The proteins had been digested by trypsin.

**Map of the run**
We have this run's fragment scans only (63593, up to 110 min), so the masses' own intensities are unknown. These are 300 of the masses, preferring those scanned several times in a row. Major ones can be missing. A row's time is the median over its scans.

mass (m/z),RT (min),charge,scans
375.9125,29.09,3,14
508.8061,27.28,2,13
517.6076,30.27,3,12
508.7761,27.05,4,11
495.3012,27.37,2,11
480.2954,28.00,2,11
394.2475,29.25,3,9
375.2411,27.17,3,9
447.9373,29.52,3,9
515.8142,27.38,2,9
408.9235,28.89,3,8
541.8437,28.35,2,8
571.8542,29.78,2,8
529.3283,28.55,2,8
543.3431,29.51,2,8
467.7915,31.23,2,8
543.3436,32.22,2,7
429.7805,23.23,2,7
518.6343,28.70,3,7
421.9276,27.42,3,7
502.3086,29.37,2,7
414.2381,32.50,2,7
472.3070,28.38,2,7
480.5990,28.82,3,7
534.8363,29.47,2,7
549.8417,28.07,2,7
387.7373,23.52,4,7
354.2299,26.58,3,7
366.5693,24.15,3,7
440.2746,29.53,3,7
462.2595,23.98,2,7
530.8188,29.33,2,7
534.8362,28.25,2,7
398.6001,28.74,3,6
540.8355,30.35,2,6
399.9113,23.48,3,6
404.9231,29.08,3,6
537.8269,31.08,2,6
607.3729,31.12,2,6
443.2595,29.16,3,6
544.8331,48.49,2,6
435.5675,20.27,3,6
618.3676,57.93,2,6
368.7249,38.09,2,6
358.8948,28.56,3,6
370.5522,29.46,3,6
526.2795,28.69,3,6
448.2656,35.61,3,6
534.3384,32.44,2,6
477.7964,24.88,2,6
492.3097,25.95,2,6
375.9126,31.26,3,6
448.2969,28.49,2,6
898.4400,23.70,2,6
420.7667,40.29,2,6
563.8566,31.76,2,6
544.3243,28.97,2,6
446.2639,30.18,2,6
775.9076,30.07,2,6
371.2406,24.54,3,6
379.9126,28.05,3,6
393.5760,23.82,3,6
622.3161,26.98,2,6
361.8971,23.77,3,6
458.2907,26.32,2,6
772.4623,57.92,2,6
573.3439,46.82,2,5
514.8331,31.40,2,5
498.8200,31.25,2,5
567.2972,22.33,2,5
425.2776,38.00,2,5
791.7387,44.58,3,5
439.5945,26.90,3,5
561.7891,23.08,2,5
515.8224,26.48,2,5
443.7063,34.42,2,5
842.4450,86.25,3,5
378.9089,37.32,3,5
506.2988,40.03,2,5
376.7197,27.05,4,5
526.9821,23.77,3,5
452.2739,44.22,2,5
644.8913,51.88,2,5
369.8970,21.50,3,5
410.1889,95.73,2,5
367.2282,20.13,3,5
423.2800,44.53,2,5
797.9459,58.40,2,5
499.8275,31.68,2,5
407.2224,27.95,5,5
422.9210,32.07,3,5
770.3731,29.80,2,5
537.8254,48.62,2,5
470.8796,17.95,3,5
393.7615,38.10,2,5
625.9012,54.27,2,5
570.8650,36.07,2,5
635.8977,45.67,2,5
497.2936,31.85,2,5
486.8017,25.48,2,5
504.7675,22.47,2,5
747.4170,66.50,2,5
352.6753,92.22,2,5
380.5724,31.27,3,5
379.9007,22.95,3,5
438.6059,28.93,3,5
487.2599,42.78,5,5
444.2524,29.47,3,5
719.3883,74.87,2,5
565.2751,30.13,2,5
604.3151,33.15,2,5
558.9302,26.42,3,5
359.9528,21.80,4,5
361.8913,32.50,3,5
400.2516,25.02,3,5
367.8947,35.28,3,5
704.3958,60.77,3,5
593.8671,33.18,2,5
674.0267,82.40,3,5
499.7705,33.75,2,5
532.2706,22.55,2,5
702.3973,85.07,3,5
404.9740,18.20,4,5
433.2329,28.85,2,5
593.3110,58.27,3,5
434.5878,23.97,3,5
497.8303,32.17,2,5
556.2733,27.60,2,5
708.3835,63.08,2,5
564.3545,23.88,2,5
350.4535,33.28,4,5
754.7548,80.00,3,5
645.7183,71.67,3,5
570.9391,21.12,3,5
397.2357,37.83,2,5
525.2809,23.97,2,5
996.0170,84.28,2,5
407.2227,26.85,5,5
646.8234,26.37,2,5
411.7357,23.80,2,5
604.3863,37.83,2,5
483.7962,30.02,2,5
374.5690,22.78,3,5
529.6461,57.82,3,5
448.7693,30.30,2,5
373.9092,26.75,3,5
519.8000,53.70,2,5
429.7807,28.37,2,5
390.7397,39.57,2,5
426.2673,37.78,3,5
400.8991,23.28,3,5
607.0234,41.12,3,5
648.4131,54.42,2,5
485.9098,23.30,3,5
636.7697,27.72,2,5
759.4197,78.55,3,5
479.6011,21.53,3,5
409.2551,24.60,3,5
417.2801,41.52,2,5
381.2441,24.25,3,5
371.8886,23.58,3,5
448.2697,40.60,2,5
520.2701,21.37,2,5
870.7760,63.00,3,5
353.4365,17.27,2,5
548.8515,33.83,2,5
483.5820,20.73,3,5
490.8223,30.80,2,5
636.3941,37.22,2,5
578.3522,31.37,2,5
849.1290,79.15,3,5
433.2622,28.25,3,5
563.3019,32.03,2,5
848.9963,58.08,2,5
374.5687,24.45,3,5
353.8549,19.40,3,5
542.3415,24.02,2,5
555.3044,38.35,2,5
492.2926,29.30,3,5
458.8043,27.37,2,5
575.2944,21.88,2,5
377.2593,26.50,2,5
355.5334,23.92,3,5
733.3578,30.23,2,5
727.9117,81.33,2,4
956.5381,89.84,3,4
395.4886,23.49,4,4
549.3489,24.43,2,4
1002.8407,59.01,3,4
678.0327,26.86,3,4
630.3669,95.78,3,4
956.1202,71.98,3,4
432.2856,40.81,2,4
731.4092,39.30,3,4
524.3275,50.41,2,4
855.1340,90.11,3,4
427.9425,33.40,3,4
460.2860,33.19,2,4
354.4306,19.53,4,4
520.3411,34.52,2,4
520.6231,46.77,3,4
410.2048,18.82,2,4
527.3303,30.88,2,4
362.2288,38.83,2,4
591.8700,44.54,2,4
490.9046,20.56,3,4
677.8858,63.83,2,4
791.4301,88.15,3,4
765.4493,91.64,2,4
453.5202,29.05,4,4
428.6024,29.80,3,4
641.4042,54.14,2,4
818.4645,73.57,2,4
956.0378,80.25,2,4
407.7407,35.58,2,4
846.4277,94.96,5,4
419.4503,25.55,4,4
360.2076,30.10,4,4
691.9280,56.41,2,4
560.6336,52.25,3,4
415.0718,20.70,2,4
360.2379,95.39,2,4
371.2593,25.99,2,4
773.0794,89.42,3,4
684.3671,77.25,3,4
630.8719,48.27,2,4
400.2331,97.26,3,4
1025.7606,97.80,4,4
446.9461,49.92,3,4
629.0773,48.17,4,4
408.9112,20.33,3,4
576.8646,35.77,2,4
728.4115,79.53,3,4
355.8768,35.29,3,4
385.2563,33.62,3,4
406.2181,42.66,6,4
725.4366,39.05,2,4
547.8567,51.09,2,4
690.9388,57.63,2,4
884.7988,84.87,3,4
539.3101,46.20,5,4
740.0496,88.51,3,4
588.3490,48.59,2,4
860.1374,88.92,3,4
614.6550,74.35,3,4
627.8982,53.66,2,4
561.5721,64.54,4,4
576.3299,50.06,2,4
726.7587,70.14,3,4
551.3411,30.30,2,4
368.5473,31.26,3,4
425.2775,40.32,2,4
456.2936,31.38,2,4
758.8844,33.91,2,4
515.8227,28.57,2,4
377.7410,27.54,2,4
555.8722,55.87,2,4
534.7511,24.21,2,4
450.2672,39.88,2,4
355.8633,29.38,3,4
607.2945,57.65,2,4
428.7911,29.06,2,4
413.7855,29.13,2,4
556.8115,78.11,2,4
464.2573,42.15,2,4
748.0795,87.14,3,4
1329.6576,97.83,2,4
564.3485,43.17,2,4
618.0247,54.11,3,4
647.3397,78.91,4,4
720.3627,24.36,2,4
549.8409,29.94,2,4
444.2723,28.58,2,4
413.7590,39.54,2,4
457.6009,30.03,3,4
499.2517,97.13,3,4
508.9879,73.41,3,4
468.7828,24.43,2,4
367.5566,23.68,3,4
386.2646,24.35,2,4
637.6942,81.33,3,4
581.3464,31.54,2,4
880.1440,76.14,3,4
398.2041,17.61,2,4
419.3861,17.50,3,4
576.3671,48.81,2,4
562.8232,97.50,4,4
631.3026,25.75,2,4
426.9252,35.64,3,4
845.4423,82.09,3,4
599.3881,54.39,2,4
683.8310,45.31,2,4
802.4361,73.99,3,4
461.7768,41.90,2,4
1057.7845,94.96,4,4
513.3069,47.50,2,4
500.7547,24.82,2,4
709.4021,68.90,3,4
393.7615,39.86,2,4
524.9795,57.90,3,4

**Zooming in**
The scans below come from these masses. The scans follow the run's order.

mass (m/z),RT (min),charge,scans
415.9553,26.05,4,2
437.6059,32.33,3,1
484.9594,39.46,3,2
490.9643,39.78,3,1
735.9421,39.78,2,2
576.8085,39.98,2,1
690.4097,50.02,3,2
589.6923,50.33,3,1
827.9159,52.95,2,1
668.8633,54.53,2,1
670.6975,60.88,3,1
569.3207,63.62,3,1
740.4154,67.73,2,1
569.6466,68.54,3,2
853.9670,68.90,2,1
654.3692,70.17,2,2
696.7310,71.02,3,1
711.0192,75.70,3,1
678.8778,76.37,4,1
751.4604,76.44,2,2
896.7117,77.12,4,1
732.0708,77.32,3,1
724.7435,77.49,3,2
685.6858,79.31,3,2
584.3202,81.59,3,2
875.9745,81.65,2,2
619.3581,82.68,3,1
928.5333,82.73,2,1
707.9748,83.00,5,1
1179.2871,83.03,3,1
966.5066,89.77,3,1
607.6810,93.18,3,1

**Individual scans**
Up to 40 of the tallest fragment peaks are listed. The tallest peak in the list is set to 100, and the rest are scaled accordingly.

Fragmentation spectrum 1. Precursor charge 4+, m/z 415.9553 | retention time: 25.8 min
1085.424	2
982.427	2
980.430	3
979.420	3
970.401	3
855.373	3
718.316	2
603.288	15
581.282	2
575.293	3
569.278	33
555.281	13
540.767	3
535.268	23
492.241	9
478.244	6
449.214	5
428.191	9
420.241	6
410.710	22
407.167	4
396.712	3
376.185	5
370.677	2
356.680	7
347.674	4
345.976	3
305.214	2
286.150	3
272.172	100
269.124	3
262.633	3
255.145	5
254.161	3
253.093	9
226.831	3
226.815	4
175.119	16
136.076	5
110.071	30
Proposed sequence: (+304.21)-DDERYPGHDPR
P(correct): 0.99
Matched peaks:
175.119 → y1
272.172 → y2
262.633 → y4^2
581.282 → y5
376.185 → y9^3
420.241 → b1
535.268 → b2
410.710 → b4^2
492.241 → b5^2
540.767 → b6^2
569.278 → b7^2
254.161 → y2-18
255.145 → y2-17
253.093 → HD internal
286.150 → ER internal
407.167 → PGHD internal
449.214 → ERY internal
110.071 → H immonium
136.076 → Y immonium
305.214 → intact tag

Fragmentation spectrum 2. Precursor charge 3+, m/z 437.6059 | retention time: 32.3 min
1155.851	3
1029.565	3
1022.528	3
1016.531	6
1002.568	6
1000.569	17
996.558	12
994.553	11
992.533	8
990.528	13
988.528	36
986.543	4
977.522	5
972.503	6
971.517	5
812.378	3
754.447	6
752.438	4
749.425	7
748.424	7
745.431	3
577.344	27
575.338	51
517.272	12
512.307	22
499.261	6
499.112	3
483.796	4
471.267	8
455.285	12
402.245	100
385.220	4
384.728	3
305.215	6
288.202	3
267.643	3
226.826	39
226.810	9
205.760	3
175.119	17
Proposed sequence: (+304.21)-GK(+304.21)N(+0.98)GGIR
P(correct): 0.99
Matched peaks:
175.119 → y1
288.202 → y2
402.245 → y4
517.272 → y5
455.285 → b3^2
483.796 → b4^2
512.307 → b5^2
385.220 → y4-17
305.215 → intact tag

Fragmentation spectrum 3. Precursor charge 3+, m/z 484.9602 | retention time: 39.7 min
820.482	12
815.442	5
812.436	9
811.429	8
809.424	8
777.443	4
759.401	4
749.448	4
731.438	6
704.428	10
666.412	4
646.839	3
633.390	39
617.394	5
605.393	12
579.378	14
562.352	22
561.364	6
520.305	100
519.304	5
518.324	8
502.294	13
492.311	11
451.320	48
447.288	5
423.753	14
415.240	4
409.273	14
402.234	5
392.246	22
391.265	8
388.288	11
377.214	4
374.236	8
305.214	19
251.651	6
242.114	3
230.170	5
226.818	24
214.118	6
Proposed sequence: (+304.21)-SQIAT(-18.01)SQK(+304.21)
P(correct): 0.85
Matched peaks:
451.320 → y1
579.378 → y2
666.412 → y3
749.448 → y4
820.482 → y5
392.246 → b1
520.305 → b2
633.390 → b3
704.428 → b4
562.352 → y2-17
731.438 → y4-18
402.234 → y5-17^2
502.294 → b2-18
492.311 → a2
605.393 → a3
242.114 → AT(-18.01)S internal
305.214 → intact tag

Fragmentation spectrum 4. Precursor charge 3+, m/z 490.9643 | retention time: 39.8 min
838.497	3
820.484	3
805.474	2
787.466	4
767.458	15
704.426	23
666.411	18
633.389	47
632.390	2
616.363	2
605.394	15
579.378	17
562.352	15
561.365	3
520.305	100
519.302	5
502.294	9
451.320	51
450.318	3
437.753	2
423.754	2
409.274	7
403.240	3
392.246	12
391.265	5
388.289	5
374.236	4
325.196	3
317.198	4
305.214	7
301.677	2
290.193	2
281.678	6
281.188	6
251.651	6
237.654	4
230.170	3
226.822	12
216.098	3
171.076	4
Compared with scan 3, the neutral mass is about 18.01 Da heavier. Shared peaks include that scan's b1, b2, b3, b4, y1, y2 and y3. Moved by the same mass: scan 3's y4 to 767.458, y5 to 838.497.
Proposed sequence: (+304.21)-SQIATSQK(+304.21)
P(correct): 0.99
Matched peaks:
451.320 → y1
579.378 → y2
290.193 → y2^2
666.411 → y3
767.458 → y4
838.497 → y5
392.246 → b1
520.305 → b2
633.389 → b3
704.426 → b4
805.474 → b5
561.365 → y2-18
562.352 → y2-17
281.678 → y2-17^2
325.196 → y3-17^2
820.484 → y5-18
502.294 → b2-18
616.363 → b3-17
787.466 → b5-18
605.394 → a3
216.098 → SQ internal
305.214 → intact tag

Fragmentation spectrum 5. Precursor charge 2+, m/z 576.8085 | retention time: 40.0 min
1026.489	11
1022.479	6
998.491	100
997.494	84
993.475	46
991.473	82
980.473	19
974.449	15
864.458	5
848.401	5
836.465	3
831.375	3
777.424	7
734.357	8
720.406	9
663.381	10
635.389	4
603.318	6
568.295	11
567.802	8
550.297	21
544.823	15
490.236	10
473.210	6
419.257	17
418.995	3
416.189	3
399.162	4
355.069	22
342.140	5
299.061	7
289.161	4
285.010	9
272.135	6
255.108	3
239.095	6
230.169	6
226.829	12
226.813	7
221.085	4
Proposed sequence: (+304.21)-NMLGGSNR
P(correct): 0.99
Matched peaks:
289.161 → y2
490.236 → y5
603.318 → y6
734.357 → y7
419.257 → b1
550.297 → b2
663.381 → b3
720.406 → b4
777.424 → b5
864.458 → b6
272.135 → y2-17
416.189 → y4-17
473.210 → y5-17
635.389 → a3
836.465 → a6
567.802 → precursor-18^2
568.295 → precursor-17^2

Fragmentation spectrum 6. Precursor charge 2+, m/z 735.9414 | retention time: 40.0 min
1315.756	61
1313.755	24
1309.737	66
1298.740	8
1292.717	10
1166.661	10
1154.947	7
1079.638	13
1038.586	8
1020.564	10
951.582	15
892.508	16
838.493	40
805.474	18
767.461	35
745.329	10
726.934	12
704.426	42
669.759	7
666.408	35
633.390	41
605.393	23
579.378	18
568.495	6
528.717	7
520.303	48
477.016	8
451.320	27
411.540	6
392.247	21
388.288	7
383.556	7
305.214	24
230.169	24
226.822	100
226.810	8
Same neutral mass as scan 4, in a different charge state and at about the same time. Recurring here: that scan's b3, b4, b5, y1, y2, y3, y4 and y5.
Proposed sequence: (+304.21)-SQIATSQK(+304.21)
P(correct): 0.99
Matched peaks:
451.320 → y1
579.378 → y2
666.408 → y3
767.461 → y4
838.493 → y5
951.582 → y6
1079.638 → y7
392.247 → b1
520.303 → b2
633.390 → b3
704.426 → b4
805.474 → b5
892.508 → b6
1020.564 → b7
605.393 → a3
726.934 → precursor-18^2
305.214 → intact tag

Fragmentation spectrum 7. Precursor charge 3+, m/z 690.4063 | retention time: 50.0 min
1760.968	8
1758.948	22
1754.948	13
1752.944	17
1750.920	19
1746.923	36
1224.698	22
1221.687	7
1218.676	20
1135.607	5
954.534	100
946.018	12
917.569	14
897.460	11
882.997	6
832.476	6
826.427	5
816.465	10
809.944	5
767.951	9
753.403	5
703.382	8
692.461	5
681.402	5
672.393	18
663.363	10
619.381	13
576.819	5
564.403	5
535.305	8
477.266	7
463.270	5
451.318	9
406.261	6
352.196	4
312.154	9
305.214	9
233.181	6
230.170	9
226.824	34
Proposed sequence: (+304.21)-TEQYAVRPQQIK(+304.21)
P(correct): 0.99
Matched peaks:
451.318 → y1
564.403 → y2
692.461 → y3
917.569 → y5
767.951 → y10^2
832.476 → y11^2
406.261 → b1
535.305 → b2
663.363 → b3
826.427 → b4
897.460 → b5
576.819 → b7^2
753.403 → b10^2
809.944 → b11^2
1135.607 → b7-17
305.214 → intact tag

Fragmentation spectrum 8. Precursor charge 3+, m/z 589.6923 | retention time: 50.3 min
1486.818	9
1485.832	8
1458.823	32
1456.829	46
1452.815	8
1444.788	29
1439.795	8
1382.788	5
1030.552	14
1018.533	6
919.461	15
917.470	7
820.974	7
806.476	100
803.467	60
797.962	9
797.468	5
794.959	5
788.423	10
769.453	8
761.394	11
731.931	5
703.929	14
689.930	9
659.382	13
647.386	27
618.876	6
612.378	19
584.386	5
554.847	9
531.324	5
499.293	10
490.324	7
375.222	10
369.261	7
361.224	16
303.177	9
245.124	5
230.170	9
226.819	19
Proposed sequence: (+304.21)-K(+304.21)LEEQGLVSR
P(correct): 0.99
Matched peaks:
531.324 → y5
659.382 → y6
788.423 → y7
917.470 → y8
1030.552 → y9
369.261 → b1^2
490.324 → b3^2
554.847 → b4^2
618.876 → b5^2
647.386 → b6^2
703.929 → b7^2
245.124 → y2-17
Apparently also in the isolation window: (+304.21)-HGIHVGTPVFDGAR/3 at m/z 589.66, with y3 303.177, b2 499.293, b3 612.378, y7 761.394, y9 919.461, y10 1018.533

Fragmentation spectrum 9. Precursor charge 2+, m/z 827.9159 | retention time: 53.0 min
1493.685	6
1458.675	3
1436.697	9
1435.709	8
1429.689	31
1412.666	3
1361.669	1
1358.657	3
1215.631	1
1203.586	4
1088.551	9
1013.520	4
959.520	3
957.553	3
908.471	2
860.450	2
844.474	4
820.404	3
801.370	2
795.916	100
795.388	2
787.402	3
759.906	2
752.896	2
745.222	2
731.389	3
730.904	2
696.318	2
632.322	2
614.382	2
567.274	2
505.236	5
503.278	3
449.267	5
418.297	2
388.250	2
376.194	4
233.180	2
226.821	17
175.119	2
Proposed sequence: (+304.21)-M(+15.99)DEVLLEENSR
P(correct): 0.90
Matched peaks:
175.119 → y1
376.194 → y3
505.236 → y4
860.450 → y7
959.520 → y8
1088.551 → y9
1203.586 → y10
567.274 → b2
696.318 → b3
795.388 → b4
908.471 → b5
503.278 → b2-64
632.322 → b3-64
731.389 → b4-64
844.474 → b5-64
957.553 → b6-64
795.916 → precursor-64^2

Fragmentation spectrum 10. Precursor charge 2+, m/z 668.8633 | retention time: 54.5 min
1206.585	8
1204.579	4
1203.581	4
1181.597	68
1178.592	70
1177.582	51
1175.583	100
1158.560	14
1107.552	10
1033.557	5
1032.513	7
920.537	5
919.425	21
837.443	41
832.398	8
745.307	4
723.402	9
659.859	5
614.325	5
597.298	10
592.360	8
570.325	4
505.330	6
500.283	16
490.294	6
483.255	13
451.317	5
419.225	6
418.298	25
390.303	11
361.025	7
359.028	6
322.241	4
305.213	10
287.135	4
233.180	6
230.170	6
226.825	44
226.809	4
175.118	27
Proposed sequence: (+304.21)-LSSMNPVER
P(correct): 0.99
Matched peaks:
175.118 → y1
500.283 → y4
614.325 → y5
832.398 → y7
919.425 → y8
418.298 → b1
505.330 → b2
592.360 → b3
723.402 → b4
837.443 → b5
1033.557 → b7
287.135 → y2-17
483.255 → y4-17
597.298 → y5-17
390.303 → a1
659.859 → precursor-18^2
305.213 → intact tag

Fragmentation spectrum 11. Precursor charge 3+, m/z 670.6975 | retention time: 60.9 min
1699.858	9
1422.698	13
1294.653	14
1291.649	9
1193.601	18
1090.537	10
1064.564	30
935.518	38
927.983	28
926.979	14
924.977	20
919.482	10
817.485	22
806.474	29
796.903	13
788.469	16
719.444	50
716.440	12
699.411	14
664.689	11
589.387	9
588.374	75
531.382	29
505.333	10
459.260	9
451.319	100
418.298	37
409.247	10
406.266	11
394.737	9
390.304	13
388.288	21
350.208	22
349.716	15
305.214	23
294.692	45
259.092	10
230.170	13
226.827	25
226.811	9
Proposed sequence: (+304.21)-LLGMSEEETQHK(+304.21)
P(correct): 0.99
Matched peaks:
451.319 → y1
588.374 → y2
294.692 → y2^2
716.440 → y3
817.485 → y4
409.247 → y4^2
1291.649 → y8
796.903 → y11^2
418.298 → b1
531.382 → b2
719.444 → b4
806.474 → b5
935.518 → b6
1064.564 → b7
1193.601 → b8
1294.653 → b9
1422.698 → b10
699.411 → y3-17
350.208 → y3-17^2
788.469 → b5-18
390.304 → a1
664.689 → precursor-18^3
259.092 → EE internal
305.214 → intact tag

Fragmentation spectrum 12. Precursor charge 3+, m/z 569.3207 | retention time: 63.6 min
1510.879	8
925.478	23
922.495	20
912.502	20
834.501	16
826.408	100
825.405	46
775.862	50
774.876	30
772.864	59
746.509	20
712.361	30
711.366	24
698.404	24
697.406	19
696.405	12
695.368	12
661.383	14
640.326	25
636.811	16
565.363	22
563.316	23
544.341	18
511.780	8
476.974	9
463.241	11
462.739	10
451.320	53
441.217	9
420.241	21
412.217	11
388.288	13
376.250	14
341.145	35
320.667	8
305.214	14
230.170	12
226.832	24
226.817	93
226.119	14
Proposed sequence: not identified

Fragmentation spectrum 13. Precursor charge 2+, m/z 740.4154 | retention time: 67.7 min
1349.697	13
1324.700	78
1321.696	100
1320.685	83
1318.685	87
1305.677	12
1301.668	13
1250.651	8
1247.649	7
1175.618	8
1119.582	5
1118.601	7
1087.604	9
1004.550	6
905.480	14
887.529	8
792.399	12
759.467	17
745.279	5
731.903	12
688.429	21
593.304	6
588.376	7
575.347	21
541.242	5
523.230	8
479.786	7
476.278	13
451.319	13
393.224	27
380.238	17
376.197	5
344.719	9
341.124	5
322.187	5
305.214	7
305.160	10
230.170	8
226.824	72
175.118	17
Proposed sequence: (+304.21)-GNVLAQAEAFR
P(correct): 0.99
Matched peaks:
175.118 → y1
322.187 → y2
393.224 → y3
593.304 → y5
792.399 → y7
905.480 → y8
1004.550 → y9
1118.601 → y10
476.278 → b2
575.347 → b3
688.429 → b4
759.467 → b5
887.529 → b6
1087.604 → b8
305.160 → y2-17
376.197 → y3-17
731.903 → precursor-17^2
305.214 → intact tag

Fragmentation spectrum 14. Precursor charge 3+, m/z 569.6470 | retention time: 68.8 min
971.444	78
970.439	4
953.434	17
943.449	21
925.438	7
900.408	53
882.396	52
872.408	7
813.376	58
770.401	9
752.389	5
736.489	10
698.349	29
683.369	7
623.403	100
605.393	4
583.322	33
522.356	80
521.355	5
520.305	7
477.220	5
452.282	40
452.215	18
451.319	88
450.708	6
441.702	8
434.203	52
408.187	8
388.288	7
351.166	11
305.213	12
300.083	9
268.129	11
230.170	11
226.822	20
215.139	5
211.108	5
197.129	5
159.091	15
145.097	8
Proposed sequence: (+304.21)-FMDDSAITAK(+304.21)
P(correct): 0.99
Matched peaks:
451.319 → y1
522.356 → y2
623.403 → y3
736.489 → y4
452.282 → b1
583.322 → b2
698.349 → b3
813.376 → b4
900.408 → b5
971.444 → b6
605.393 → y3-18
882.396 → b5-18
953.434 → b6-18
872.408 → a5
943.449 → a6
197.129 → IT-18 internal
215.139 → IT internal
305.213 → intact tag

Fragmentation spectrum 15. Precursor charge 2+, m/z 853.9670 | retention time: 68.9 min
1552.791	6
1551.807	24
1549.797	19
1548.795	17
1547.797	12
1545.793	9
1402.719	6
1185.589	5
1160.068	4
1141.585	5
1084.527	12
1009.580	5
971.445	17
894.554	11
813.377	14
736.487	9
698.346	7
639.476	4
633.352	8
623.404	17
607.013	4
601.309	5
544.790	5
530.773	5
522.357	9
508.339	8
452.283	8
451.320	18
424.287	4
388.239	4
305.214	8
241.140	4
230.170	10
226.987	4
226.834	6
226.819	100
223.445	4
Same neutral mass as scan 14, at another charge and at about the same time. Shared peaks include that scan's b1, b3, b4, b6, y1, y2, y3 and y4.
Proposed sequence: (+304.21)-FMDDSAITAK(+304.21)
P(correct): 0.99
Matched peaks:
451.320 → y1
522.357 → y2
623.404 → y3
736.487 → y4
894.554 → y6
1009.580 → y7
452.283 → b1
698.346 → b3
813.377 → b4
971.445 → b6
1084.527 → b7
424.287 → a1
305.214 → intact tag

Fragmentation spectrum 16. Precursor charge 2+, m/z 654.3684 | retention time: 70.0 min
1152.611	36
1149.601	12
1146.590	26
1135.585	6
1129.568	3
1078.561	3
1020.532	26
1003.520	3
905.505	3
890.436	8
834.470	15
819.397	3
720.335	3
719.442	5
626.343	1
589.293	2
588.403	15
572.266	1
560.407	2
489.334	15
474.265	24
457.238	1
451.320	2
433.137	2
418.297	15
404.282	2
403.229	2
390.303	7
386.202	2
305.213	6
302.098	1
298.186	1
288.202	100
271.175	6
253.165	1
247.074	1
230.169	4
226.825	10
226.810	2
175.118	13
Proposed sequence: (+304.21)-LAVMDADLR
P(correct): 0.99
Matched peaks:
175.118 → y1
288.202 → y2
403.229 → y3
474.265 → y4
589.293 → y5
720.335 → y6
819.397 → y7
890.436 → y8
418.297 → b1
489.334 → b2
588.403 → b3
719.442 → b4
834.470 → b5
905.505 → b6
1020.532 → b7
271.175 → y2-17
386.202 → y3-17
457.238 → y4-17
572.266 → y5-17
390.303 → a1
560.407 → a3
247.074 → MD internal
302.098 → DAD internal
433.137 → MDAD internal
305.213 → intact tag

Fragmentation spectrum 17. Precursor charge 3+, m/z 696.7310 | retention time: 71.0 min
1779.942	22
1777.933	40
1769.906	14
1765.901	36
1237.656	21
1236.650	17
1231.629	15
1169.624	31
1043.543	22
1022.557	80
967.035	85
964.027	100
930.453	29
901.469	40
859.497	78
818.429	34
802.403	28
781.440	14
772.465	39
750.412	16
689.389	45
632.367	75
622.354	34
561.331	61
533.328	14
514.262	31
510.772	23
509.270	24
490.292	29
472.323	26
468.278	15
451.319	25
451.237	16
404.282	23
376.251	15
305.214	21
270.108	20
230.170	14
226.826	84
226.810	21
Proposed sequence: (+304.21)-YLAESLRLEEEK(+304.21)
P(correct): 0.45
Matched peaks:
451.319 → y1
468.278 → b1
781.440 → b4
305.214 → intact tag
Apparently also in the isolation window: (+304.21)-ANAAGETFYSSNVALIR/3 at m/z 696.70, with y4 472.323, b2 490.292, b3 561.331, b4 632.367, b5 689.389, y7 772.465, b6 818.429, y8 859.497, y9 1022.557, y10 1169.624

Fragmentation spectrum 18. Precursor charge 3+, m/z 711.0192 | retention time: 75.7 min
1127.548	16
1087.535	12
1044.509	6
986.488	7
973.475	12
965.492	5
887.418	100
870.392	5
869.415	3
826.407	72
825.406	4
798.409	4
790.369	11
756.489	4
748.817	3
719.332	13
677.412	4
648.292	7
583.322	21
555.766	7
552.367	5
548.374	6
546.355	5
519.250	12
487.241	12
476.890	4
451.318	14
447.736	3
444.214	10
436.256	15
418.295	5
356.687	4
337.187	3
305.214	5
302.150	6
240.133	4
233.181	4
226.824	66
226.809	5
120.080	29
Proposed sequence: (+304.21)-MFENFATVPAAESQER
P(correct): 0.99
Matched peaks:
519.250 → y4
648.292 → y5
719.332 → y6
790.369 → y7
887.418 → y8
444.214 → y8^2
986.488 → y9
1087.535 → y10
436.256 → b1
583.322 → b2
826.407 → b4
973.475 → b5
1044.509 → b6
869.415 → y8-18
870.392 → y8-17
1127.548 → b7-18
798.409 → a4
240.133 → PAA internal
120.080 → F immonium
305.214 → intact tag

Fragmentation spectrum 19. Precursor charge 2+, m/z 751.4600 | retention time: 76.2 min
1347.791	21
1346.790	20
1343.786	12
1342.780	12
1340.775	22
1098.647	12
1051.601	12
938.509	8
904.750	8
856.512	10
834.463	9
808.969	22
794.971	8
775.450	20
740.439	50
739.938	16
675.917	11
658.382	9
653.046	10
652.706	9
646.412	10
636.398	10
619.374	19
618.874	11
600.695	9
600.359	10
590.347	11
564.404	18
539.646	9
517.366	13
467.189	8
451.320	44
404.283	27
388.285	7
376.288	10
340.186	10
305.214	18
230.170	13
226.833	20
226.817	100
Proposed sequence: (+304.21)-VIEEYLK(+304.21)
P(correct): 0.99
Matched peaks:
451.320 → y1
564.404 → y2
856.512 → y4
1098.647 → y6
404.283 → b1
517.366 → b2
646.412 → b3
775.450 → b4
938.509 → b5
1051.601 → b6
376.288 → a1
305.214 → intact tag

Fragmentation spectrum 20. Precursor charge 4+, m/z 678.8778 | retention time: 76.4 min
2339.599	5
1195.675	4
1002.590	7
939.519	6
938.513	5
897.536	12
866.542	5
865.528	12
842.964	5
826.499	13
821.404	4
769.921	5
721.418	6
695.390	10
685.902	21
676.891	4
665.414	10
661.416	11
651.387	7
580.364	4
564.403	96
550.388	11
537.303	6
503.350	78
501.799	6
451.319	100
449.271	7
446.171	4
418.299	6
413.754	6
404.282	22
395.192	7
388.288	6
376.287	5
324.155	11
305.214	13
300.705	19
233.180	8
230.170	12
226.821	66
Proposed sequence: (+304.21)-VVPPEAMENAPASLHSLDVK(+304.21)
P(correct): 0.99
Matched peaks:
451.319 → y1
550.388 → y2
665.414 → y3
865.528 → y5
1002.590 → y6
501.799 → y6^2
685.902 → y10^2
721.418 → y11^2
842.964 → y13^2
404.282 → b1
503.350 → b2
826.499 → b5
897.536 → b6
676.891 → y10-18^2
769.921 → y12-17^2
376.287 → a1
324.155 → PPE internal
395.192 → PPEA internal
446.171 → AMEN internal
305.214 → intact tag

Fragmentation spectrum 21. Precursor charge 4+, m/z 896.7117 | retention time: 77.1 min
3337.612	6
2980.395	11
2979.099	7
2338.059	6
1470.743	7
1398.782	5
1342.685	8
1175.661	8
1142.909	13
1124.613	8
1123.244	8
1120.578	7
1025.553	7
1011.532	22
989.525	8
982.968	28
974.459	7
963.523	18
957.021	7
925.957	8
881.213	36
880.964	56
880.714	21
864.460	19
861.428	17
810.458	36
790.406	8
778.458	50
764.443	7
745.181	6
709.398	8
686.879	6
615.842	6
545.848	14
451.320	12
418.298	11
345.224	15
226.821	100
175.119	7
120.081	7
Proposed sequence: (+304.21)-ITESEFLW(+31.99)QHNQDPM(+15.99)AVDK(+304.21)LAEGIR
P(correct): 0.40
Matched peaks:
175.119 → y1
345.224 → y3
545.848 → y7^2
810.458 → y12^2
418.298 → b1
864.460 → b5
1011.532 → b6
1124.613 → b7
1342.685 → b8
1470.743 → b9
861.428 → b11^2
982.968 → b13^2
778.458 → y12-64^2
974.459 → b13-17^2
880.714 → precursor-64^4
120.081 → F immonium
880.964 → precursor-64^4 iso1
881.213 → precursor-64^4 iso2

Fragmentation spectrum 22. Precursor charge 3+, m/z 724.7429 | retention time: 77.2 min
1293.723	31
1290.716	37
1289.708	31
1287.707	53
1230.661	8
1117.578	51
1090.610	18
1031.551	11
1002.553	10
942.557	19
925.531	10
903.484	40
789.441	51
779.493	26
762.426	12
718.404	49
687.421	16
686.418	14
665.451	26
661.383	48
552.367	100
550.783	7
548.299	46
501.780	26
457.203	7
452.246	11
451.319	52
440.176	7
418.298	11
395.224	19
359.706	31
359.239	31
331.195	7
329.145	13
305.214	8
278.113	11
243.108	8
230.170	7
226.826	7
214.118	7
Proposed sequence: (+304.21)-GGELGANVDIYNLTK(+304.21)
P(correct): 0.99
Matched peaks:
451.319 → y1
552.367 → y2
665.451 → y3
779.493 → y4
942.557 → y5
548.299 → b3
661.383 → b4
718.404 → b5
789.441 → b6
903.484 → b7
1002.553 → b8
1117.578 → b9
1230.661 → b10
925.531 → y5-17
214.118 → NV internal
243.108 → GAN internal
278.113 → YN internal
329.145 → NVD internal
305.214 → intact tag

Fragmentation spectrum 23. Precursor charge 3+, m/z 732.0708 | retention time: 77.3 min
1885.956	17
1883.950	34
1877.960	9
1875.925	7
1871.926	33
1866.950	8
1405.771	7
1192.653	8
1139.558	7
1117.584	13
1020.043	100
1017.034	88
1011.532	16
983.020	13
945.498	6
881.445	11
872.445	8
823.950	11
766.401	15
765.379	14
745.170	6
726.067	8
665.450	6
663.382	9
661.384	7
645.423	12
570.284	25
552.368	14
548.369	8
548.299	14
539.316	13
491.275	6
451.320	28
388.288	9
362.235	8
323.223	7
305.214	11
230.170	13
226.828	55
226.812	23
Compared with scan 22, the neutral mass is about 21.98 Da heavier. Recurring here: that scan's b3, b4, y1, y2 and y3. Moved by the same mass: scan 22's b9 to 1139.558.
Proposed sequence: (+304.21)-GGELGANVDIYNLTK(+304.21) + a sodium ion in place of a proton (+21.982 Da) (site open)
P(correct): 0.90
Matched peaks:
451.320 → y1
552.368 → y2
665.450 → y3
1192.653 → y7
1405.771 → y9
823.950 → y12^2
362.235 → b1
548.299 → b3
661.384 → b4
1139.558 → b9
726.067 → precursor-18^3
305.214 → intact tag

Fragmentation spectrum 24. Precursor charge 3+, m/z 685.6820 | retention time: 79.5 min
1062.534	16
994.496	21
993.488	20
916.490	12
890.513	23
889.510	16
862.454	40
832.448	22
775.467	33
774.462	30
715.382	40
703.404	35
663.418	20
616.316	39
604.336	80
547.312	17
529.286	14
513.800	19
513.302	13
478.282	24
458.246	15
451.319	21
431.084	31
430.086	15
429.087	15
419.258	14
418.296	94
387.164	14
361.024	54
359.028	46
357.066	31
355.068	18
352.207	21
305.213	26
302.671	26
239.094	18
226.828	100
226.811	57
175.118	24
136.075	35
Proposed sequence: (+304.21)-NQGVETEMFVSPWAR
P(correct): 0.99
Matched peaks:
175.118 → y1
529.286 → y4
616.316 → y5
715.382 → y6
862.454 → y7
993.488 → y8
419.258 → b1
547.312 → b2
604.336 → b3
703.404 → b4
832.448 → b5
1062.534 → b7
305.213 → intact tag
994.496 → y8 iso1

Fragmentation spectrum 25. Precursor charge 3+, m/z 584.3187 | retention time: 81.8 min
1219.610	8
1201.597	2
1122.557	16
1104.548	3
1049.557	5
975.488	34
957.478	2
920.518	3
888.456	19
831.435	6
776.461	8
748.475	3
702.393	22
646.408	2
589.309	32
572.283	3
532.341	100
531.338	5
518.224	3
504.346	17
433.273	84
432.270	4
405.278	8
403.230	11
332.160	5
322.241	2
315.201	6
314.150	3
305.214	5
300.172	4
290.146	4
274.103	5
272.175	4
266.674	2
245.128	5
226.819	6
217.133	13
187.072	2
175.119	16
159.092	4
Proposed sequence: (+304.21)-QVPFSGEIWIDR
P(correct): 0.99
Matched peaks:
175.119 → y1
290.146 → y2
403.230 → y3
589.309 → y4
702.393 → y5
831.435 → y6
888.456 → y7
975.488 → y8
1122.557 → y9
1219.610 → y10
433.273 → b1
532.341 → b2
776.461 → b4
920.518 → b6
1049.557 → b7
572.283 → y4-17
957.478 → y8-18
1104.548 → y9-18
1201.597 → y10-18
405.278 → a1
504.346 → a2
187.072 → GE internal
217.133 → PF-28 internal
245.128 → PF internal
272.175 → IW-28 internal
274.103 → SGE internal
300.172 → IW internal
314.150 → PFS-18 internal
332.160 → PFS internal
518.224 → PFSGE internal
159.092 → W immonium
305.214 → intact tag

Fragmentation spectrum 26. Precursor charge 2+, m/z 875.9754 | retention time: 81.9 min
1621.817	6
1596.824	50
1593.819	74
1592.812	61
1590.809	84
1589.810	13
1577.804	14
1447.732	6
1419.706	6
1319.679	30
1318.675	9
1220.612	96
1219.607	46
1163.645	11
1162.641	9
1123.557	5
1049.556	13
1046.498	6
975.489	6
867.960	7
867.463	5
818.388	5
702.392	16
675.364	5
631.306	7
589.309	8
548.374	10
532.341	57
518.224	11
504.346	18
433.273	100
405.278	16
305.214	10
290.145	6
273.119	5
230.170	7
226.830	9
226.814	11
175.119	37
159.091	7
Same neutral mass as scan 25, at another charge and at about the same time. Recurring here: scan 25's b2, b7, y1, y2, y4, y5, y8 and y10.
Proposed sequence: (+304.21)-QVPFSGEIWIDR
P(correct): 0.99
Matched peaks:
175.119 → y1
290.145 → y2
589.309 → y4
702.392 → y5
975.489 → y8
1219.607 → y10
1318.675 → y11
433.273 → b1
532.341 → b2
1049.556 → b7
1162.641 → b8
273.119 → y2-17
405.278 → a1
504.346 → a2
867.463 → precursor-17^2
518.224 → PFSGE internal
631.306 → PFSGEI internal
159.091 → W immonium
305.214 → intact tag
867.960 → precursor-17^2 iso1
1163.645 → b8 iso1

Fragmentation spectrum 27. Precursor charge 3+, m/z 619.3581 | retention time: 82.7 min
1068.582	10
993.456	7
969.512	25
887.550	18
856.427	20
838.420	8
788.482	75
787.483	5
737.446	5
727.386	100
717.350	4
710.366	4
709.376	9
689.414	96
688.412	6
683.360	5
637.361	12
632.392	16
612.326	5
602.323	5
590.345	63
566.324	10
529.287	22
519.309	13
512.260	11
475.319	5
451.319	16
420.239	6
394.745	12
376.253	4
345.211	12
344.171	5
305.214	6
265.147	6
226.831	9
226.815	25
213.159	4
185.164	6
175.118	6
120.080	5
Proposed sequence: (+304.21)-AVDVVVLEPTPAWR
P(correct): 0.99
Matched peaks:
175.118 → y1
529.287 → y4
265.147 → y4^2
727.386 → y6
856.427 → y7
969.512 → y8
1068.582 → y9
376.253 → b1
475.319 → b2
590.345 → b3
689.414 → b4
788.482 → b5
887.550 → b6
344.171 → y2-17
512.260 → y4-17
612.326 → y5-18
709.376 → y6-18
710.366 → y6-17
838.420 → y7-18
185.164 → VL-28 internal
213.159 → VL internal
305.214 → intact tag

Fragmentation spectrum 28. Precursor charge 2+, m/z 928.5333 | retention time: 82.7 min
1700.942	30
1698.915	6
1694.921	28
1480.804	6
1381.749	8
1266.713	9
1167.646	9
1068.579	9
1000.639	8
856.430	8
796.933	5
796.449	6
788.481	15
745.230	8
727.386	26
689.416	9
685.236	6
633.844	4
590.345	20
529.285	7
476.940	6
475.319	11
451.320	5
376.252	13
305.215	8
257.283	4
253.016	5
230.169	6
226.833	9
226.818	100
Same neutral mass as scan 27, in a different charge state and at about the same time. Shared peaks include scan 27's b2, b3, b4, b5, y4, y6, y7 and y9.
Proposed sequence: (+304.21)-AVDVVVLEPTPAWR
P(correct): 0.99
Matched peaks:
529.285 → y4
727.386 → y6
856.430 → y7
1068.579 → y9
1167.646 → y10
1266.713 → y11
1381.749 → y12
1480.804 → y13
376.252 → b1
475.319 → b2
590.345 → b3
689.416 → b4
788.481 → b5
1000.639 → b7
305.215 → intact tag

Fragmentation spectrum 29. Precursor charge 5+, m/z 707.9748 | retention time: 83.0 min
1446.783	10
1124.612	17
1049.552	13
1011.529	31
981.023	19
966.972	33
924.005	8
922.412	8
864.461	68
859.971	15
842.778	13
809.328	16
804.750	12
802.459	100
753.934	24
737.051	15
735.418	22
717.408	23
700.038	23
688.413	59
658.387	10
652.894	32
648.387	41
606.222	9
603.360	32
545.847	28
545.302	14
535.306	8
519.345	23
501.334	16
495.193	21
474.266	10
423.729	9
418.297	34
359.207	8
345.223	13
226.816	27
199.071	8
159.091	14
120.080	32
Proposed sequence: (+304.21)-ITESEFLWQHNQDPMAVDK(+304.21)LAEGIR
P(correct): 0.99
Matched peaks:
345.223 → y3
474.266 → y4
545.302 → y5
658.387 → y6
545.847 → y7^2
603.360 → y8^2
652.894 → y9^2
688.413 → y10^2
753.934 → y11^2
802.459 → y12^2
535.306 → y12^3
859.971 → y13^2
924.005 → y14^2
981.023 → y15^2
1049.552 → y16^2
700.038 → y16^3
804.750 → y18^3
418.297 → b1
519.345 → b2
648.387 → b3
735.418 → b4
864.461 → b5
1011.529 → b6
1124.612 → b7
966.972 → b13^2
501.334 → b2-18
717.408 → b4-18
495.193 → HNQD internal
120.080 → F immonium
159.091 → W immonium

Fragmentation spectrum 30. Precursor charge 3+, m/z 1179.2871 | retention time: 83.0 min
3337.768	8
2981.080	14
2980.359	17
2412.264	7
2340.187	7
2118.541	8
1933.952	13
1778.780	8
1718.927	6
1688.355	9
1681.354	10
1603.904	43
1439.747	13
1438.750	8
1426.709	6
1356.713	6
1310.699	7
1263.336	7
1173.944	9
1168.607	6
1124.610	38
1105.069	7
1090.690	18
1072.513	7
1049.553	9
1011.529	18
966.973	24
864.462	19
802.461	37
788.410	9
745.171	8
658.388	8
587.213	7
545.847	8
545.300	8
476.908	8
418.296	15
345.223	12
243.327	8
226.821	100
Same neutral mass as scan 29, in a different charge state and at about the same time. The peaks in common include scan 29's b7, b13^2, y3, y5, y6, y7^2, y12^2 and y16^2.
Proposed sequence: (+304.21)-ITESEFLWQHNQDPMAVDK(+304.21)LAEGIR
P(correct): 0.99
Matched peaks:
345.223 → y3
545.300 → y5
658.388 → y6
1090.690 → y7
545.847 → y7^2
1603.904 → y12
802.461 → y12^2
1718.927 → y13
1049.553 → y16^2
2412.264 → y18
418.296 → b1
864.462 → b5
1011.529 → b6
1124.610 → b7
1310.699 → b8
1438.750 → b9
788.410 → b10^2
966.973 → b13^2
1439.747 → b19^2
1681.354 → b24^2
1105.069 → y17-17^2
1072.513 → b15-17^2

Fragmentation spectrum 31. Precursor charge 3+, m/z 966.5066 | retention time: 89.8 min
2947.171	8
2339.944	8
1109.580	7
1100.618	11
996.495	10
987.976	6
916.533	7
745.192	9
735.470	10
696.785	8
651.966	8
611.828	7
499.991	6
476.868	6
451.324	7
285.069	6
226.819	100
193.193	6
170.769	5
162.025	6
Proposed sequence: (+304.21)-AQEFDTILSDIEMPHMNGLK(+304.21)
P(correct): 0.90
Matched peaks:
451.324 → y1
735.470 → y4
1100.618 → y7
996.495 → b6
1109.580 → b7

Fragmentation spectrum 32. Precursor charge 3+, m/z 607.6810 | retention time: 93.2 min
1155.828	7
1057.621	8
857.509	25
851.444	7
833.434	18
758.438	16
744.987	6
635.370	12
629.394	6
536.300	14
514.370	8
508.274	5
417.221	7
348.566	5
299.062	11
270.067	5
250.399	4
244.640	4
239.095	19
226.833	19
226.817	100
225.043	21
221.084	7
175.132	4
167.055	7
Proposed sequence: (+304.21)-GSSVESIVEDILIR
P(correct): 0.99
Matched peaks:
514.370 → y4
629.394 → y5
758.438 → y6
857.509 → y7
1057.621 → y9
536.300 → b3
635.370 → b4
851.444 → b6
833.434 → b6-18

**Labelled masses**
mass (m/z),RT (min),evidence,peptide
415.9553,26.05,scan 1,(+304.21)-DDERYPGHDPR
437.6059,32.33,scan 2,(+304.21)-GK(+304.21)N(+0.98)GGIR
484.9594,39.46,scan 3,(+304.21)-SQIAT(-18.01)SQK(+304.21)
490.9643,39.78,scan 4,(+304.21)-SQIATSQK(+304.21)
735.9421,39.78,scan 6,(+304.21)-SQIATSQK(+304.21)
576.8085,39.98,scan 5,(+304.21)-NMLGGSNR
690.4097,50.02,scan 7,(+304.21)-TEQYAVRPQQIK(+304.21)
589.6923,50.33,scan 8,(+304.21)-K(+304.21)LEEQGLVSR
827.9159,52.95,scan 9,(+304.21)-M(+15.99)DEVLLEENSR
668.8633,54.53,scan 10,(+304.21)-LSSMNPVER
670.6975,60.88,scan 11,(+304.21)-LLGMSEEETQHK(+304.21)
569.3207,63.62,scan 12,unlabelled
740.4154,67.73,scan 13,(+304.21)-GNVLAQAEAFR
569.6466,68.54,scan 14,(+304.21)-FMDDSAITAK(+304.21)
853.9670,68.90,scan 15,(+304.21)-FMDDSAITAK(+304.21)
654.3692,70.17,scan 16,(+304.21)-LAVMDADLR
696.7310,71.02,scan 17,(+304.21)-YLAESLRLEEEK(+304.21) (only a guess)
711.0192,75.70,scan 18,(+304.21)-MFENFATVPAAESQER
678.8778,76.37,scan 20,(+304.21)-VVPPEAMENAPASLHSLDVK(+304.21)
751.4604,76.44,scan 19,(+304.21)-VIEEYLK(+304.21)
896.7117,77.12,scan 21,(+304.21)-ITESEFLW(+31.99)QHNQDPM(+15.99)AVDK(+304.21)LAEGIR (only a guess)
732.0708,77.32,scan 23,(+304.21)-GGELGANVDIYNLTK(+304.21) + a sodium ion in place of a proton (+21.982 Da) (site open)
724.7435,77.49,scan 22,(+304.21)-GGELGANVDIYNLTK(+304.21)
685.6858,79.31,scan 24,(+304.21)-NQGVETEMFVSPWAR
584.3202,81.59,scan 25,(+304.21)-QVPFSGEIWIDR
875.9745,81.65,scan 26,(+304.21)-QVPFSGEIWIDR
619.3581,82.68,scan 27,(+304.21)-AVDVVVLEPTPAWR
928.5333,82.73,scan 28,(+304.21)-AVDVVVLEPTPAWR
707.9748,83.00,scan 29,(+304.21)-ITESEFLWQHNQDPMAVDK(+304.21)LAEGIR
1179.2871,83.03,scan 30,(+304.21)-ITESEFLWQHNQDPMAVDK(+304.21)LAEGIR
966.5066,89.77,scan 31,(+304.21)-AQEFDTILSDIEMPHMNGLK(+304.21)
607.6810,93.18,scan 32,(+304.21)-GSSVESIVEDILIR